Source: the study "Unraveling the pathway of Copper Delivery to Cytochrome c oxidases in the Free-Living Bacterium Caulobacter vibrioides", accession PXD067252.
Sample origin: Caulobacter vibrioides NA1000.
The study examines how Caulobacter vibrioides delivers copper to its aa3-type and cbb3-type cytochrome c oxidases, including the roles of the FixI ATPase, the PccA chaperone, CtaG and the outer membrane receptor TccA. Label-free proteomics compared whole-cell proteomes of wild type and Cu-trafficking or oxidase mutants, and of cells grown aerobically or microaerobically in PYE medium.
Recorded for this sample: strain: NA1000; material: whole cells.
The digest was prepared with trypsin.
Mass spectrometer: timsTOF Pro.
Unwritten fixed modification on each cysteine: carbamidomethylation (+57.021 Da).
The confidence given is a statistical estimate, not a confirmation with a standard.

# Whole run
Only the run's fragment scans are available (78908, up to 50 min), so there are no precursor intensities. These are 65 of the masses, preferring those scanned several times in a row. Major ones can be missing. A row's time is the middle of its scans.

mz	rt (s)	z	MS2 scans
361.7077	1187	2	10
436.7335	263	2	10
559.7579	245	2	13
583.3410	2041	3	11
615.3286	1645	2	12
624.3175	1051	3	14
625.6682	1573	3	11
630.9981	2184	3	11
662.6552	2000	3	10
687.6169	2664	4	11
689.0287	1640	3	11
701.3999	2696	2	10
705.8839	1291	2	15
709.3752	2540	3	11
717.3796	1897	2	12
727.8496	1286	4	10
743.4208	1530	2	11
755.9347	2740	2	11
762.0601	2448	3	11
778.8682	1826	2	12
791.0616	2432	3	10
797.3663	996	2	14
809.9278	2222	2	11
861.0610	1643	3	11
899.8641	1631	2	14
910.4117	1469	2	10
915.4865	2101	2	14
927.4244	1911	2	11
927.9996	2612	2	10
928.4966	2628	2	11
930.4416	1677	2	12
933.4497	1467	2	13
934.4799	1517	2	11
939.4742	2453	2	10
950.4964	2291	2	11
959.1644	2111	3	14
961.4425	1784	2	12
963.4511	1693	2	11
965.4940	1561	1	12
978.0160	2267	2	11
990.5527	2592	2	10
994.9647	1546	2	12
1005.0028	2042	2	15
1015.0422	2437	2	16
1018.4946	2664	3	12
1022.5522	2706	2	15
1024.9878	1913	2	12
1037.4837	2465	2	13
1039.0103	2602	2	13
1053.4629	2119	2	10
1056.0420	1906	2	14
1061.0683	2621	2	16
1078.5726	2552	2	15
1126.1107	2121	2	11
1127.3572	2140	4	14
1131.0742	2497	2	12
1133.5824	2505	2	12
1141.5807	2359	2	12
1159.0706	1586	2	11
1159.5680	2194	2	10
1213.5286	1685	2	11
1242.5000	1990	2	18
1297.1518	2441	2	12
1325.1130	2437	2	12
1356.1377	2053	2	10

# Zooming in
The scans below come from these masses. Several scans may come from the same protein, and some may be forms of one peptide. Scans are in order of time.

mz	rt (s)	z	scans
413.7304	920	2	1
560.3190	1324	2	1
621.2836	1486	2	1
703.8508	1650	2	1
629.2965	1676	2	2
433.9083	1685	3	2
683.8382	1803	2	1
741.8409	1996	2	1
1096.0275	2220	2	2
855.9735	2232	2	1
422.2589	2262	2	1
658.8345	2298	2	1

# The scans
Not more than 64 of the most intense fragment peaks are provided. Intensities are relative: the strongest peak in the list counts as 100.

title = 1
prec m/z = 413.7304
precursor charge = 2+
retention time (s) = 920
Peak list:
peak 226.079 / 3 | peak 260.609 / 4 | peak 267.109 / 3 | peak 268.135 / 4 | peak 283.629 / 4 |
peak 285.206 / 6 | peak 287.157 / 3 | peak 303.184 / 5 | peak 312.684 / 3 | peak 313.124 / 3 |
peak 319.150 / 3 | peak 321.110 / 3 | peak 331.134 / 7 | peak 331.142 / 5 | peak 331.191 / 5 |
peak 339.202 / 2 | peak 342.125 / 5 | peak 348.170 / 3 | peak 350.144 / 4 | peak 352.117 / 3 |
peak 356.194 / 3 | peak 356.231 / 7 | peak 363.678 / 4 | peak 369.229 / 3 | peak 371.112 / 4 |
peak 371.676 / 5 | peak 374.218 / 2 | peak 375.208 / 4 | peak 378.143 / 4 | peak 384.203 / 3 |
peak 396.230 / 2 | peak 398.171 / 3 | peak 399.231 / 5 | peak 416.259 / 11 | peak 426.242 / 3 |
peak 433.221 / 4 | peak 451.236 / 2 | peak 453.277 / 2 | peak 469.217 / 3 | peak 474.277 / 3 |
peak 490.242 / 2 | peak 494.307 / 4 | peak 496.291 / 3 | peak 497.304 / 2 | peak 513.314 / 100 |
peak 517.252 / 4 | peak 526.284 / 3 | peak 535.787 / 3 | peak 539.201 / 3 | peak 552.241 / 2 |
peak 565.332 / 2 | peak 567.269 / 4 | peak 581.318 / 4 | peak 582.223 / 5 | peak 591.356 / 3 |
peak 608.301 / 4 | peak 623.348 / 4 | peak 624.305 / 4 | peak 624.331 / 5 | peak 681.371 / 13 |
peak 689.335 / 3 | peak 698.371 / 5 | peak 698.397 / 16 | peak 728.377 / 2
Peaks accounted for: 416.259 y4 | 513.314 y5 | 698.397 y7 | 399.231 y4-NH3 | 496.291 y5-NH3 | 681.371 y7-NH3 | 339.202 internal-QPL
Best match: GAGQPLAGR
Confidence: 90%
From: LysR-family transcriptional regulator (CCNA_03811, A0A0H3CCL0)

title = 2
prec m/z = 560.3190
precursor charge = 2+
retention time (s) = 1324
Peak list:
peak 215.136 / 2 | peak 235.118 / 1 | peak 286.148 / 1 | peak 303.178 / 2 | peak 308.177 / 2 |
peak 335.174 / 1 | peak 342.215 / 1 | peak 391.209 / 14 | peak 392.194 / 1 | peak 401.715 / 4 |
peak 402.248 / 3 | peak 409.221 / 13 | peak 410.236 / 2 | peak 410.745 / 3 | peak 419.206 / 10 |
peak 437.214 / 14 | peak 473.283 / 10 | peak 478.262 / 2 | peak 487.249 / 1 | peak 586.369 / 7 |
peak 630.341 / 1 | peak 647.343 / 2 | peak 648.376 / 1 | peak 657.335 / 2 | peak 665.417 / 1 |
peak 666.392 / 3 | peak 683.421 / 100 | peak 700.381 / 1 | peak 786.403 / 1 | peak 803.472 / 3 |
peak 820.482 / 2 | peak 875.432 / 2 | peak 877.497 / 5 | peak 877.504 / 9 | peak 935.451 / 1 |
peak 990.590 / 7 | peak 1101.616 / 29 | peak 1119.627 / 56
Peaks accounted for: 303.178 y3 | 402.248 y4 | 473.283 y5 | 586.369 y6 | 683.421 y7 | 342.215 y7²⁺ | 820.482 y8 | 410.745 y8²⁺ | 877.497 y9 | 990.590 y10 | 437.214 b4 | 647.343 b6 | 286.148 y3-NH3 | 666.392 y7-NH3 | 419.206 b4-H2O | 700.381 b7-H2O | 215.136 a2 | 409.221 a4 | 1119.627 precursor | 235.118 internal-HP
Best match: EIGHPIAVAGR
Confidence: 99%
From: Uncharacterized protein (CCNA_03063, A0A0H3CAN2)

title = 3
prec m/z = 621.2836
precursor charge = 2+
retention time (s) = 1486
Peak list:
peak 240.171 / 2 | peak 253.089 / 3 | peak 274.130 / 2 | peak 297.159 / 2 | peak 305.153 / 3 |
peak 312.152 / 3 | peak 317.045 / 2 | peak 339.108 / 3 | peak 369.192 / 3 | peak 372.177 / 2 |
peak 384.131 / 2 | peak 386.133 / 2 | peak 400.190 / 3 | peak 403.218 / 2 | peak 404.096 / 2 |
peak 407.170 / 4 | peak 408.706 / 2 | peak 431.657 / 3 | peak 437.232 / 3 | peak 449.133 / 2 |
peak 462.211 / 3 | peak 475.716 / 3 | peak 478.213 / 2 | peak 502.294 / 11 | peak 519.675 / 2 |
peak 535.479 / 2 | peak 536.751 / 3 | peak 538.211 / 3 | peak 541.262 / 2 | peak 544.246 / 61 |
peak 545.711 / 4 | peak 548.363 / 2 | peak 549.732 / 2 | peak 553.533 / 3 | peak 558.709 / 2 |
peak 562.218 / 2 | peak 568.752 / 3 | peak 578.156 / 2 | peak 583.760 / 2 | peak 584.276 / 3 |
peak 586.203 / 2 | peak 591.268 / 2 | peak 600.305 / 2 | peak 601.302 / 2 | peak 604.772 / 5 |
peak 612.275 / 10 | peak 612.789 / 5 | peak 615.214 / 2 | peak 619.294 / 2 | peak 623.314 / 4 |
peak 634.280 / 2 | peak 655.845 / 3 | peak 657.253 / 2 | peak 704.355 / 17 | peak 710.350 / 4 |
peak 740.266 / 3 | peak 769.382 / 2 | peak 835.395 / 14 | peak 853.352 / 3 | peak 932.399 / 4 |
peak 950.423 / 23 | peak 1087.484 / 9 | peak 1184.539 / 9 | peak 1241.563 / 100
Peaks accounted for: 502.294 y4 | 704.355 y6 | 835.395 y7 | 950.423 y8 | 475.716 y8²⁺ | 1087.484 y9 | 544.246 y9²⁺ | 1184.539 y10 | 407.170 b4 | 538.211 b5 | 740.266 b7 | 853.352 b8 | 600.305 y5-NH3 | 583.760 y10-H2O²⁺ | 274.130 b3-H2O | 612.275 precursor-H2O²⁺ | 1241.563 precursor | 384.131 internal-HDM | 449.133 internal-DMSD
Best match: GPHDMSDLVDR
Confidence: 99%
From: Uncharacterized protein (CCNA_03063, A0A0H3CAN2)

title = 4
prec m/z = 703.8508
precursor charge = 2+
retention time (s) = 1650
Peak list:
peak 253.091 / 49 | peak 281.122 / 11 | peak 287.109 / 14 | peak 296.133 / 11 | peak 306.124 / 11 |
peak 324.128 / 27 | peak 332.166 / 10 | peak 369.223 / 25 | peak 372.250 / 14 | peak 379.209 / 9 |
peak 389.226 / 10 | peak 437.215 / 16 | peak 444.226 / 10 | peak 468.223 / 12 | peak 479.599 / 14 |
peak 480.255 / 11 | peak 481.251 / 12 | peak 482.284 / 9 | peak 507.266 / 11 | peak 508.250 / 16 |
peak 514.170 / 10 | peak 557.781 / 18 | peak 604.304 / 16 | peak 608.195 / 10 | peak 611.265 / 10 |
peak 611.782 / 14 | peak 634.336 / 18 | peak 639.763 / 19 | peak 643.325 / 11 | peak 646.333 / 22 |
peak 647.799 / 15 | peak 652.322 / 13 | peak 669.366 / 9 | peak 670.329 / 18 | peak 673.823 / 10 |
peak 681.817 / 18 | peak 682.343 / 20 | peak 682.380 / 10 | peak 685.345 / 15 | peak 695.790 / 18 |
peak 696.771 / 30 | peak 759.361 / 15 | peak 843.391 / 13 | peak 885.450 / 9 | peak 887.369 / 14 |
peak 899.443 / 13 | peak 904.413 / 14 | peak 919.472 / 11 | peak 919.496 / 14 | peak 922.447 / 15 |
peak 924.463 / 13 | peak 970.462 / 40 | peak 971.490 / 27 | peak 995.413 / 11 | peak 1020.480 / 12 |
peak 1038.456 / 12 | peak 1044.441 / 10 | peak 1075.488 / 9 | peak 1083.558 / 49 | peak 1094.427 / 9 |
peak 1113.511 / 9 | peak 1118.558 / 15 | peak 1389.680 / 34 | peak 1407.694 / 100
Peaks accounted for: 369.223 y3 | 899.443 y8 | 970.462 y9 | 1083.558 y10 | 646.333 y12²⁺ | 253.091 b2 | 324.128 b3 | 437.215 b4 | 508.250 b5 | 1038.456 b10 | 480.255 y4-H2O | 306.124 b3-H2O | 296.133 a3
Best match: DHALAACGLEPPR
Confidence: 99%
From: LysR-family transcriptional regulator (CCNA_03811, A0A0H3CCL0)

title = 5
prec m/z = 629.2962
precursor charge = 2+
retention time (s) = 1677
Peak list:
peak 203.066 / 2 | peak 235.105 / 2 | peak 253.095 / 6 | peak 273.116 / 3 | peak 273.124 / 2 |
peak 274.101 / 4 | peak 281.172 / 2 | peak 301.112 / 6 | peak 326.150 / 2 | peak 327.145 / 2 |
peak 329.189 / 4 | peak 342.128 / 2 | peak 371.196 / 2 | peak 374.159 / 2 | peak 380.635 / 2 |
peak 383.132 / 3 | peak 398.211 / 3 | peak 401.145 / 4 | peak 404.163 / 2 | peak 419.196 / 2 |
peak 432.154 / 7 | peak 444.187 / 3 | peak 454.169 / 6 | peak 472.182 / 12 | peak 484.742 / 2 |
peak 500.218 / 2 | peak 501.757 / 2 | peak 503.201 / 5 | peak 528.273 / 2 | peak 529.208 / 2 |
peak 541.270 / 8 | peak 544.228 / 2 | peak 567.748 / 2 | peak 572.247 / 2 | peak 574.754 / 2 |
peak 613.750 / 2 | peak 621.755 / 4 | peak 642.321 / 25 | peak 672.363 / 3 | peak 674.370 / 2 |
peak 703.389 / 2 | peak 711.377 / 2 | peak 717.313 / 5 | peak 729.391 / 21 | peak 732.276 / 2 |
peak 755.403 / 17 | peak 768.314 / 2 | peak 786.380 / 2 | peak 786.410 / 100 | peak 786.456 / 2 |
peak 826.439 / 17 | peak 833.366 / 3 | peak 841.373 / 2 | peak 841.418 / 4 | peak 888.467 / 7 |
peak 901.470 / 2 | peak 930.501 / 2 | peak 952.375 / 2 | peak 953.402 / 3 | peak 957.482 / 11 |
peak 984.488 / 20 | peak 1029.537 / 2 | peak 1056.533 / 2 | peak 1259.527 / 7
Peaks accounted for: 329.189 y3 | 541.270 y5 | 642.321 y6 | 755.403 y7 | 826.439 y8 | 957.482 y9 | 301.112 b4 | 432.154 b5 | 503.201 b6 | 717.313 b8 | 273.116 a4
Best match: DGGAMAITPDGPR
Confidence: 99%
From: Lysophospholipid acyltransferase (CCNA_00306, A0A0H3C491)

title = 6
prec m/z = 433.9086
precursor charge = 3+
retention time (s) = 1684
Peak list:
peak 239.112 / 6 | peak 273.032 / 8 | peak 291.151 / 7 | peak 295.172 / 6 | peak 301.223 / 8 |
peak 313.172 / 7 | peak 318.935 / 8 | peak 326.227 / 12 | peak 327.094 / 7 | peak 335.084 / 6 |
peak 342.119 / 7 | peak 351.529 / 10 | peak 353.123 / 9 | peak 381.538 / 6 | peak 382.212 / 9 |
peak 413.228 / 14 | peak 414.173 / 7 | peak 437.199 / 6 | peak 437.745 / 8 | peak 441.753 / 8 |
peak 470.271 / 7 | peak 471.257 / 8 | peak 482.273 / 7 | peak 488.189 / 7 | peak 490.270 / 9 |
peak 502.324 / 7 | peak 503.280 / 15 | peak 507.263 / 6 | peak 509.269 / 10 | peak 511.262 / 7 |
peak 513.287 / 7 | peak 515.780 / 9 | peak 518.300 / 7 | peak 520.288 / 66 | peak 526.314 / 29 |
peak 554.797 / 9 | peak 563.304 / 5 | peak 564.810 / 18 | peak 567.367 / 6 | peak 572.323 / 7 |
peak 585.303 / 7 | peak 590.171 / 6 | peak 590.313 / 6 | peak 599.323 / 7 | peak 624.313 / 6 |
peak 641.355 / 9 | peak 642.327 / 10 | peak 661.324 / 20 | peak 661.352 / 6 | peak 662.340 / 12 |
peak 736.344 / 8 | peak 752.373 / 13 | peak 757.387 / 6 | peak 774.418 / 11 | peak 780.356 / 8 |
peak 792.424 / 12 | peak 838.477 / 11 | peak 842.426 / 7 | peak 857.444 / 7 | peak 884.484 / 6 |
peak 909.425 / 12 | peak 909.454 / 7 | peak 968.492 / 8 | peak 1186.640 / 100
Peaks accounted for: 413.228 y3 | 526.314 y4 | 520.288 y8²⁺ | 1186.640 y9 | 774.418 b6 | 563.304 b9²⁺ | 624.313 y5-NH3 | 752.373 y6-H2O | 909.454 y7-NH3 | 757.387 b6-NH3 | 554.797 b9-NH3²⁺
Best match: LFLREDLTHR
Confidence: 99%
From: LysR-family transcriptional regulator (CCNA_03811, A0A0H3CCL0)

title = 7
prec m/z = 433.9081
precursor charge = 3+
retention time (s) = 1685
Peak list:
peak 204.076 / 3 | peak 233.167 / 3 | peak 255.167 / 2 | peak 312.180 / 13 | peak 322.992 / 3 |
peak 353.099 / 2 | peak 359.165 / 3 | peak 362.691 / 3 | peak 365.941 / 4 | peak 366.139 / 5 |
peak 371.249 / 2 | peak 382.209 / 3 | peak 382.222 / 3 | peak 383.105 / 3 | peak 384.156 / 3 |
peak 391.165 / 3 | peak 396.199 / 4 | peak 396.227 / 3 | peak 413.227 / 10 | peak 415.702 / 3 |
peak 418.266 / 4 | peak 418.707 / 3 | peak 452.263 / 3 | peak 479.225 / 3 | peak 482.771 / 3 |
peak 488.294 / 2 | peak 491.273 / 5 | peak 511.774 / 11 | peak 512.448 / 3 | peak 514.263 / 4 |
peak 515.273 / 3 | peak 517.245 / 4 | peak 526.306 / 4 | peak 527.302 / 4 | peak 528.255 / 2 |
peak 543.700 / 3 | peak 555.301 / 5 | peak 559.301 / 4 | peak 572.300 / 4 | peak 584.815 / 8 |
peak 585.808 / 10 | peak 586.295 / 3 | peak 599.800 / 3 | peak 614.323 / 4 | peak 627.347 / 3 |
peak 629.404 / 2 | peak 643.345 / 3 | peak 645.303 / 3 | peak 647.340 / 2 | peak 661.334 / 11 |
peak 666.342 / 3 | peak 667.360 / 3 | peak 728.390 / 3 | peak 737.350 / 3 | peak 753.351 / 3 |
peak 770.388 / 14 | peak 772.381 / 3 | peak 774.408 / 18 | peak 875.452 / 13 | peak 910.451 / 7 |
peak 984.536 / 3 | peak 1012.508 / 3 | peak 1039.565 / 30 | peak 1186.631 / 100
The same precursor as scan 6 and at about the same time. The peaks in common include that scan's b6, y3, y4 and y9.
Peaks accounted for: 312.180 y2 | 413.227 y3 | 526.306 y4 | 770.388 y6 | 1039.565 y8 | 1186.631 y9 | 774.408 b6 | 396.199 y3-NH3 | 753.351 y6-NH3 | 511.774 y8-NH3²⁺ | 584.815 y9-H2O²⁺ | 233.167 a2 | 514.263 internal-LRED
Best match: LFLREDLTHR
Confidence: 99%
From: LysR-family transcriptional regulator (CCNA_03811, A0A0H3CCL0)

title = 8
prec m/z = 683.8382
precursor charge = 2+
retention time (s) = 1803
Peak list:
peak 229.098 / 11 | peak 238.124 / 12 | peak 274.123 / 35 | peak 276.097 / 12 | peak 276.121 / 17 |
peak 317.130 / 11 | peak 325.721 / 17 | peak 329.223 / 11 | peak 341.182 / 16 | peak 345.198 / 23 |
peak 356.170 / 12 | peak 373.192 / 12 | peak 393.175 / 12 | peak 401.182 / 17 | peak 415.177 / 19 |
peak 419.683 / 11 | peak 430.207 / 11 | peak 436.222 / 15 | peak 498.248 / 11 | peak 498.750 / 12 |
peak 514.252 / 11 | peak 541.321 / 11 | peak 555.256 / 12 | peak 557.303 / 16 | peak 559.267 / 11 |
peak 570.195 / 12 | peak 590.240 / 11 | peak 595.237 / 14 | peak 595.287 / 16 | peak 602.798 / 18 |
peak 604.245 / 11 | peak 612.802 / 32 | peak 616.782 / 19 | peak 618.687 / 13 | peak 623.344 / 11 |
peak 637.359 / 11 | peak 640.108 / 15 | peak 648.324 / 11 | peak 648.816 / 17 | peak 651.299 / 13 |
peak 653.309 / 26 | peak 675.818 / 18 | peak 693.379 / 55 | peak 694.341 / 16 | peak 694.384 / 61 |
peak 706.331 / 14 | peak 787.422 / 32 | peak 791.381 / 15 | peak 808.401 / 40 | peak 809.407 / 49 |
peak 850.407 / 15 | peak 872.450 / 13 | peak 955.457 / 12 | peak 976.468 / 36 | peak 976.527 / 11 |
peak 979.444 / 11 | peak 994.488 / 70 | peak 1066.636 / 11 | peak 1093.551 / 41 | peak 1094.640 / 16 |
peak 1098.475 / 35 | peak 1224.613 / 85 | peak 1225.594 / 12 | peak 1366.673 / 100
Peaks accounted for: 693.379 y7 | 808.401 y8 | 994.488 y9 | 1093.551 y10 | 1224.613 y11 | 612.802 y11²⁺ | 648.324 y12²⁺ | 274.123 b3 | 373.192 b4 | 559.267 b5 | 791.381 y8-NH3 | 976.468 y9-H2O | 345.198 a4 | 1366.673 precursor | 401.182 internal-VWD
Best match: AAMVWDGPVHAGR
Confidence: 99%
From: Lysophospholipid acyltransferase (CCNA_00306, A0A0H3C491)

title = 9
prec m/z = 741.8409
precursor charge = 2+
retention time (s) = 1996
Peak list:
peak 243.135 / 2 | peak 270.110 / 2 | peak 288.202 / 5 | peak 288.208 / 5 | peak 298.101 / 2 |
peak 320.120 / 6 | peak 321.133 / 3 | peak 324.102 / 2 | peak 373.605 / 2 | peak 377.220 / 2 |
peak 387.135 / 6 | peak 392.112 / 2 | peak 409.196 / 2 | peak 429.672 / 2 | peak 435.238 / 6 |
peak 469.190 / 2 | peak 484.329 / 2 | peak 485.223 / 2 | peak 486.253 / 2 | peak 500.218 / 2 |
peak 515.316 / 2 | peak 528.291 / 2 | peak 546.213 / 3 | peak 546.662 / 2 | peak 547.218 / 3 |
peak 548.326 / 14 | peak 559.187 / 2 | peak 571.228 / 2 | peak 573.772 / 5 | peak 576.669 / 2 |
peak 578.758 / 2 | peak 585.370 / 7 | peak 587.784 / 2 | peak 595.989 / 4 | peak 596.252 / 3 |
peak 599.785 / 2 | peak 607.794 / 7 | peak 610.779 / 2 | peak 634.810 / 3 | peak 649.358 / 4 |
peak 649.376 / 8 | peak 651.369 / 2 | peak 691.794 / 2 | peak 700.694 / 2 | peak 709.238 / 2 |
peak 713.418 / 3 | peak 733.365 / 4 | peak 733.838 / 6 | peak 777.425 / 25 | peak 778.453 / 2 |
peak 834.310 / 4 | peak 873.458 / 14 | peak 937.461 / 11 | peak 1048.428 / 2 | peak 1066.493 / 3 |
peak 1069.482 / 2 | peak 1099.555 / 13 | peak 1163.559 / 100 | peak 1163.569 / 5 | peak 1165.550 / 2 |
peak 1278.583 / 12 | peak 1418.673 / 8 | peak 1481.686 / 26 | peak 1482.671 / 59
Peaks accounted for: 288.202 y2 | 435.238 y3 | 548.326 y4 | 649.376 y5 | 777.425 y6 | 937.461 y7 | 1066.493 y8 | 1163.559 y9 | 1278.583 y10 | 320.120 b3 | 546.213 b5 | 834.310 b7 | 1048.428 b9 | 585.370 y5-CH4SO | 873.458 y7-CH4SO | 1099.555 y9-CH4SO | 573.772 y9-NH3²⁺ | 1482.671 precursor | 270.110 internal-GDP | 387.135 internal-PEC
Best match: FGDPECQTLM[Oxidation]LR
Confidence: 99%
From: Phosphoribosylamine--glycine ligase (purD, Q9ABD2)

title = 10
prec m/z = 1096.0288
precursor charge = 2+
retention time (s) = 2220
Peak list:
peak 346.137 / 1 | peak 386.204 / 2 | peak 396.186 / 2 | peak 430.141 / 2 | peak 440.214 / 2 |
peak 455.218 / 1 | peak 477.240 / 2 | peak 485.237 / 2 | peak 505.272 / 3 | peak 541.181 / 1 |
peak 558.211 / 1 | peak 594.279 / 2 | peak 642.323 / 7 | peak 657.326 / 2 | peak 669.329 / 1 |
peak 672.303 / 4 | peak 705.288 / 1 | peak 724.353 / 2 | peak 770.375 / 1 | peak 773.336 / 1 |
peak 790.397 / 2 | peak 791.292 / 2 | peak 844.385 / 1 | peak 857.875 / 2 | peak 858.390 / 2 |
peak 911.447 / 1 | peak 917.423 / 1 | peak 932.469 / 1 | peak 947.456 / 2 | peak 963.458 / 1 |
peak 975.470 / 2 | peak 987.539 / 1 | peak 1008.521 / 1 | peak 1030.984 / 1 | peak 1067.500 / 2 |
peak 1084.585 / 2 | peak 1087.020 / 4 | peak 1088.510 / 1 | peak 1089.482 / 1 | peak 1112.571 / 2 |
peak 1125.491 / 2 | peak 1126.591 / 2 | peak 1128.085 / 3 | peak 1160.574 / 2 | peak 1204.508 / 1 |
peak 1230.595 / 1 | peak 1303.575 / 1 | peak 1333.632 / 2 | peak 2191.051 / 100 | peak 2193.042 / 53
Peaks accounted for: 505.272 y5 | 642.323 y6 | 987.539 y9 | 975.470 y19²⁺ | 485.237 b5 | 1204.508 b12 | 1303.575 b13 | 1030.984 y20-NH3²⁺ | 1087.020 precursor-H2O²⁺ | 2191.051 precursor
Best match: IQGADADFGDDVVVFHAGTTR
Confidence: 90%
From: Phosphoribosylamine--glycine ligase (purD, Q9ABD2)

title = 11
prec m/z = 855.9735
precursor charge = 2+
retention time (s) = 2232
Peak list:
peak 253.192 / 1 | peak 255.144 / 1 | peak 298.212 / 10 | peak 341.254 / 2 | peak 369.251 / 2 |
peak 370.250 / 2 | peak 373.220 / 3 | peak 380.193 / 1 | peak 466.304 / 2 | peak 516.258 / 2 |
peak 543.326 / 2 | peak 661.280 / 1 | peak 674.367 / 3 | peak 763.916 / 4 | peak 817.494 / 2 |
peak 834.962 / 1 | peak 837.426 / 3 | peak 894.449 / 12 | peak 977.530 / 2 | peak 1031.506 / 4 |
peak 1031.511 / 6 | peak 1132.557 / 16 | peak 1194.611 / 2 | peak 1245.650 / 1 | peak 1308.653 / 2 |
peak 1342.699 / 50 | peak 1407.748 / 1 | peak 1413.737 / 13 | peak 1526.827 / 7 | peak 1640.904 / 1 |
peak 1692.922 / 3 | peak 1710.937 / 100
Peaks accounted for: 373.220 y3 | 543.326 y5 | 674.367 y6 | 837.426 y7 | 894.449 y8 | 1031.511 y9 | 516.258 y9²⁺ | 1132.557 y10 | 1245.650 y11 | 1342.699 y12 | 1413.737 y13 | 1526.827 y14 | 763.916 y14²⁺ | 298.212 b3 | 369.251 b4 | 466.304 b5 | 817.494 b8 | 255.144 y2-NH3 | 341.254 a4 | 1710.937 precursor
Best match: ALLAPITHGYMAVTPR
Confidence: 99%
From: Outer membrane lipoprotein (CCNA_03806, A0A0H3CCK7)

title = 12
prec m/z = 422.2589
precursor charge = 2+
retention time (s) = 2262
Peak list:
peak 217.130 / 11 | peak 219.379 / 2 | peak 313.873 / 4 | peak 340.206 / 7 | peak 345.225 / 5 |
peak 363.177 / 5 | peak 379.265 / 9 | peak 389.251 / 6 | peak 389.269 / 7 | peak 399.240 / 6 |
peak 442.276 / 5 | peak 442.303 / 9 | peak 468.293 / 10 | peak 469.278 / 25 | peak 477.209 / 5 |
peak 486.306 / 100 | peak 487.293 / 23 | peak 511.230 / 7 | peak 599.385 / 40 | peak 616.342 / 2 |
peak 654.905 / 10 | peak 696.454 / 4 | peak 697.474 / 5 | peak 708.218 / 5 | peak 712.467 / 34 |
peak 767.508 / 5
Peaks accounted for: 389.251 y3 | 486.306 y4 | 599.385 y5 | 712.467 y6 | 468.293 y4-H2O | 469.278 y4-NH3 | 340.206 b3-H2O
Best match: MLLPTLR
Confidence: 99%
From: LysR-family transcriptional regulator (CCNA_03811, A0A0H3CCL0)

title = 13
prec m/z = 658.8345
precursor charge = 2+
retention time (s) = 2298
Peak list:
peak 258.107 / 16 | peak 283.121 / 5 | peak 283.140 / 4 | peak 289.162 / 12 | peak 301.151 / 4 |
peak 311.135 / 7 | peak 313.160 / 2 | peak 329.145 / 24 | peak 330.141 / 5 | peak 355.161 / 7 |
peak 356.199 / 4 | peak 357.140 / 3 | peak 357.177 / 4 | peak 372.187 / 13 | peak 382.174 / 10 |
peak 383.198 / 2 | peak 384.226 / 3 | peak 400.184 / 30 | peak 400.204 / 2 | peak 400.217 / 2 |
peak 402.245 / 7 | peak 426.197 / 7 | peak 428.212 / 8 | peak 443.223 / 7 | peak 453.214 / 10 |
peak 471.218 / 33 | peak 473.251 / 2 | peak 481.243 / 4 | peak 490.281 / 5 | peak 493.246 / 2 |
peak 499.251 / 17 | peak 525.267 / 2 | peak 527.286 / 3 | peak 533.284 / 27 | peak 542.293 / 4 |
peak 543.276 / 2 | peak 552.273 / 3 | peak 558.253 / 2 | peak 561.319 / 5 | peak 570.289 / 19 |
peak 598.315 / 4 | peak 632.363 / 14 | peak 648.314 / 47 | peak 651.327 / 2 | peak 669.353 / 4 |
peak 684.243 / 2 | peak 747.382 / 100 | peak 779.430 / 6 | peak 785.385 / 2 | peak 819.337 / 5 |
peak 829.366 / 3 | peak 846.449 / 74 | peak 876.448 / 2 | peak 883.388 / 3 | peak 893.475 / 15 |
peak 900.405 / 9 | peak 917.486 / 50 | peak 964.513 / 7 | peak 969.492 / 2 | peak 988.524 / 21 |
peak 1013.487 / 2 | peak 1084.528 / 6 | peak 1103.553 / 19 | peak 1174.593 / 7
Peaks accounted for: 289.162 y3 | 402.245 y4 | 533.284 y5 | 648.314 y6 | 747.382 y7 | 846.449 y8 | 917.486 y9 | 988.524 y10 | 1103.553 y11 | 552.273 y11²⁺ | 1174.593 y12 | 329.145 b4 | 400.184 b5 | 471.218 b6 | 570.289 b7 | 669.353 b8 | 543.276 y11-H2O²⁺ | 311.135 b4-H2O | 382.174 b5-H2O | 453.214 b6-H2O | 301.151 a4 | 372.187 a5 | 443.223 a6 | 542.293 a7 | 258.107 internal-AAD | 357.177 internal-DAAV
Best match: AAADAAVVDMLGGR
Confidence: 99%
From: Phosphoribosylamine--glycine ligase (purD, Q9ABD2)
Likely co-fragmented peptide: AKLDDNQDLANFAATLEK/3 at m/z 659.67, with 561.319 y5 | 632.363 y6 | 779.430 y7 | 893.475 y8 | 900.405 b8 | 964.513 y9 | 1013.487 b9 | 1084.528 b10

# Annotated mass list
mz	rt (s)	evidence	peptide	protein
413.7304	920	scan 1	GAGQPLAGR	LysR-family transcriptional regulator (A0A0H3CCL0)
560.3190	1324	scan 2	EIGHPIAVAGR	Uncharacterized protein (A0A0H3CAN2)
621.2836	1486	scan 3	GPHDMSDLVDR	Uncharacterized protein (A0A0H3CAN2)
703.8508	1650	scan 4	DHALAACGLEPPR	LysR-family transcriptional regulator (A0A0H3CCL0)
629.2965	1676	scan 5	DGGAMAITPDGPR	Lysophospholipid acyltransferase (A0A0H3C491)
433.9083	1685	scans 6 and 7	LFLREDLTHR	LysR-family transcriptional regulator (A0A0H3CCL0)
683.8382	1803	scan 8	AAMVWDGPVHAGR	Lysophospholipid acyltransferase (A0A0H3C491)
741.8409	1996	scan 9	FGDPECQTLM[Oxidation]LR	purD
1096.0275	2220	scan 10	IQGADADFGDDVVVFHAGTTR	purD
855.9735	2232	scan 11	ALLAPITHGYMAVTPR	Outer membrane lipoprotein (A0A0H3CCK7)
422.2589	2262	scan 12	MLLPTLR	LysR-family transcriptional regulator (A0A0H3CCL0)
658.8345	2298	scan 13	AAADAAVVDMLGGR	purD

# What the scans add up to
- Scans 1, 4, 6, 7 and 12: 4 peptides of LysR-family transcriptional regulator (CCNA_03811, A0A0H3CCL0). These scans cover residues 1-7, 87-95, 125-134 and 205-217 of its 300 residues.
- Scans 2 and 3: 2 peptides of Uncharacterized protein (CCNA_03063, A0A0H3CAN2). These scans cover residues 39-49 and 100-110 of its 365 residues.
- Scans 5 and 8: 2 peptides of Lysophospholipid acyltransferase (CCNA_00306, A0A0H3C491). These scans cover residues 131-143 and 192-204 of its 237 residues.
- Scans 9, 10 and 13: 3 peptides of Phosphoribosylamine--glycine ligase (purD, Q9ABD2). These scans cover residues 163-176, 290-301 and 351-371 of its 427 residues.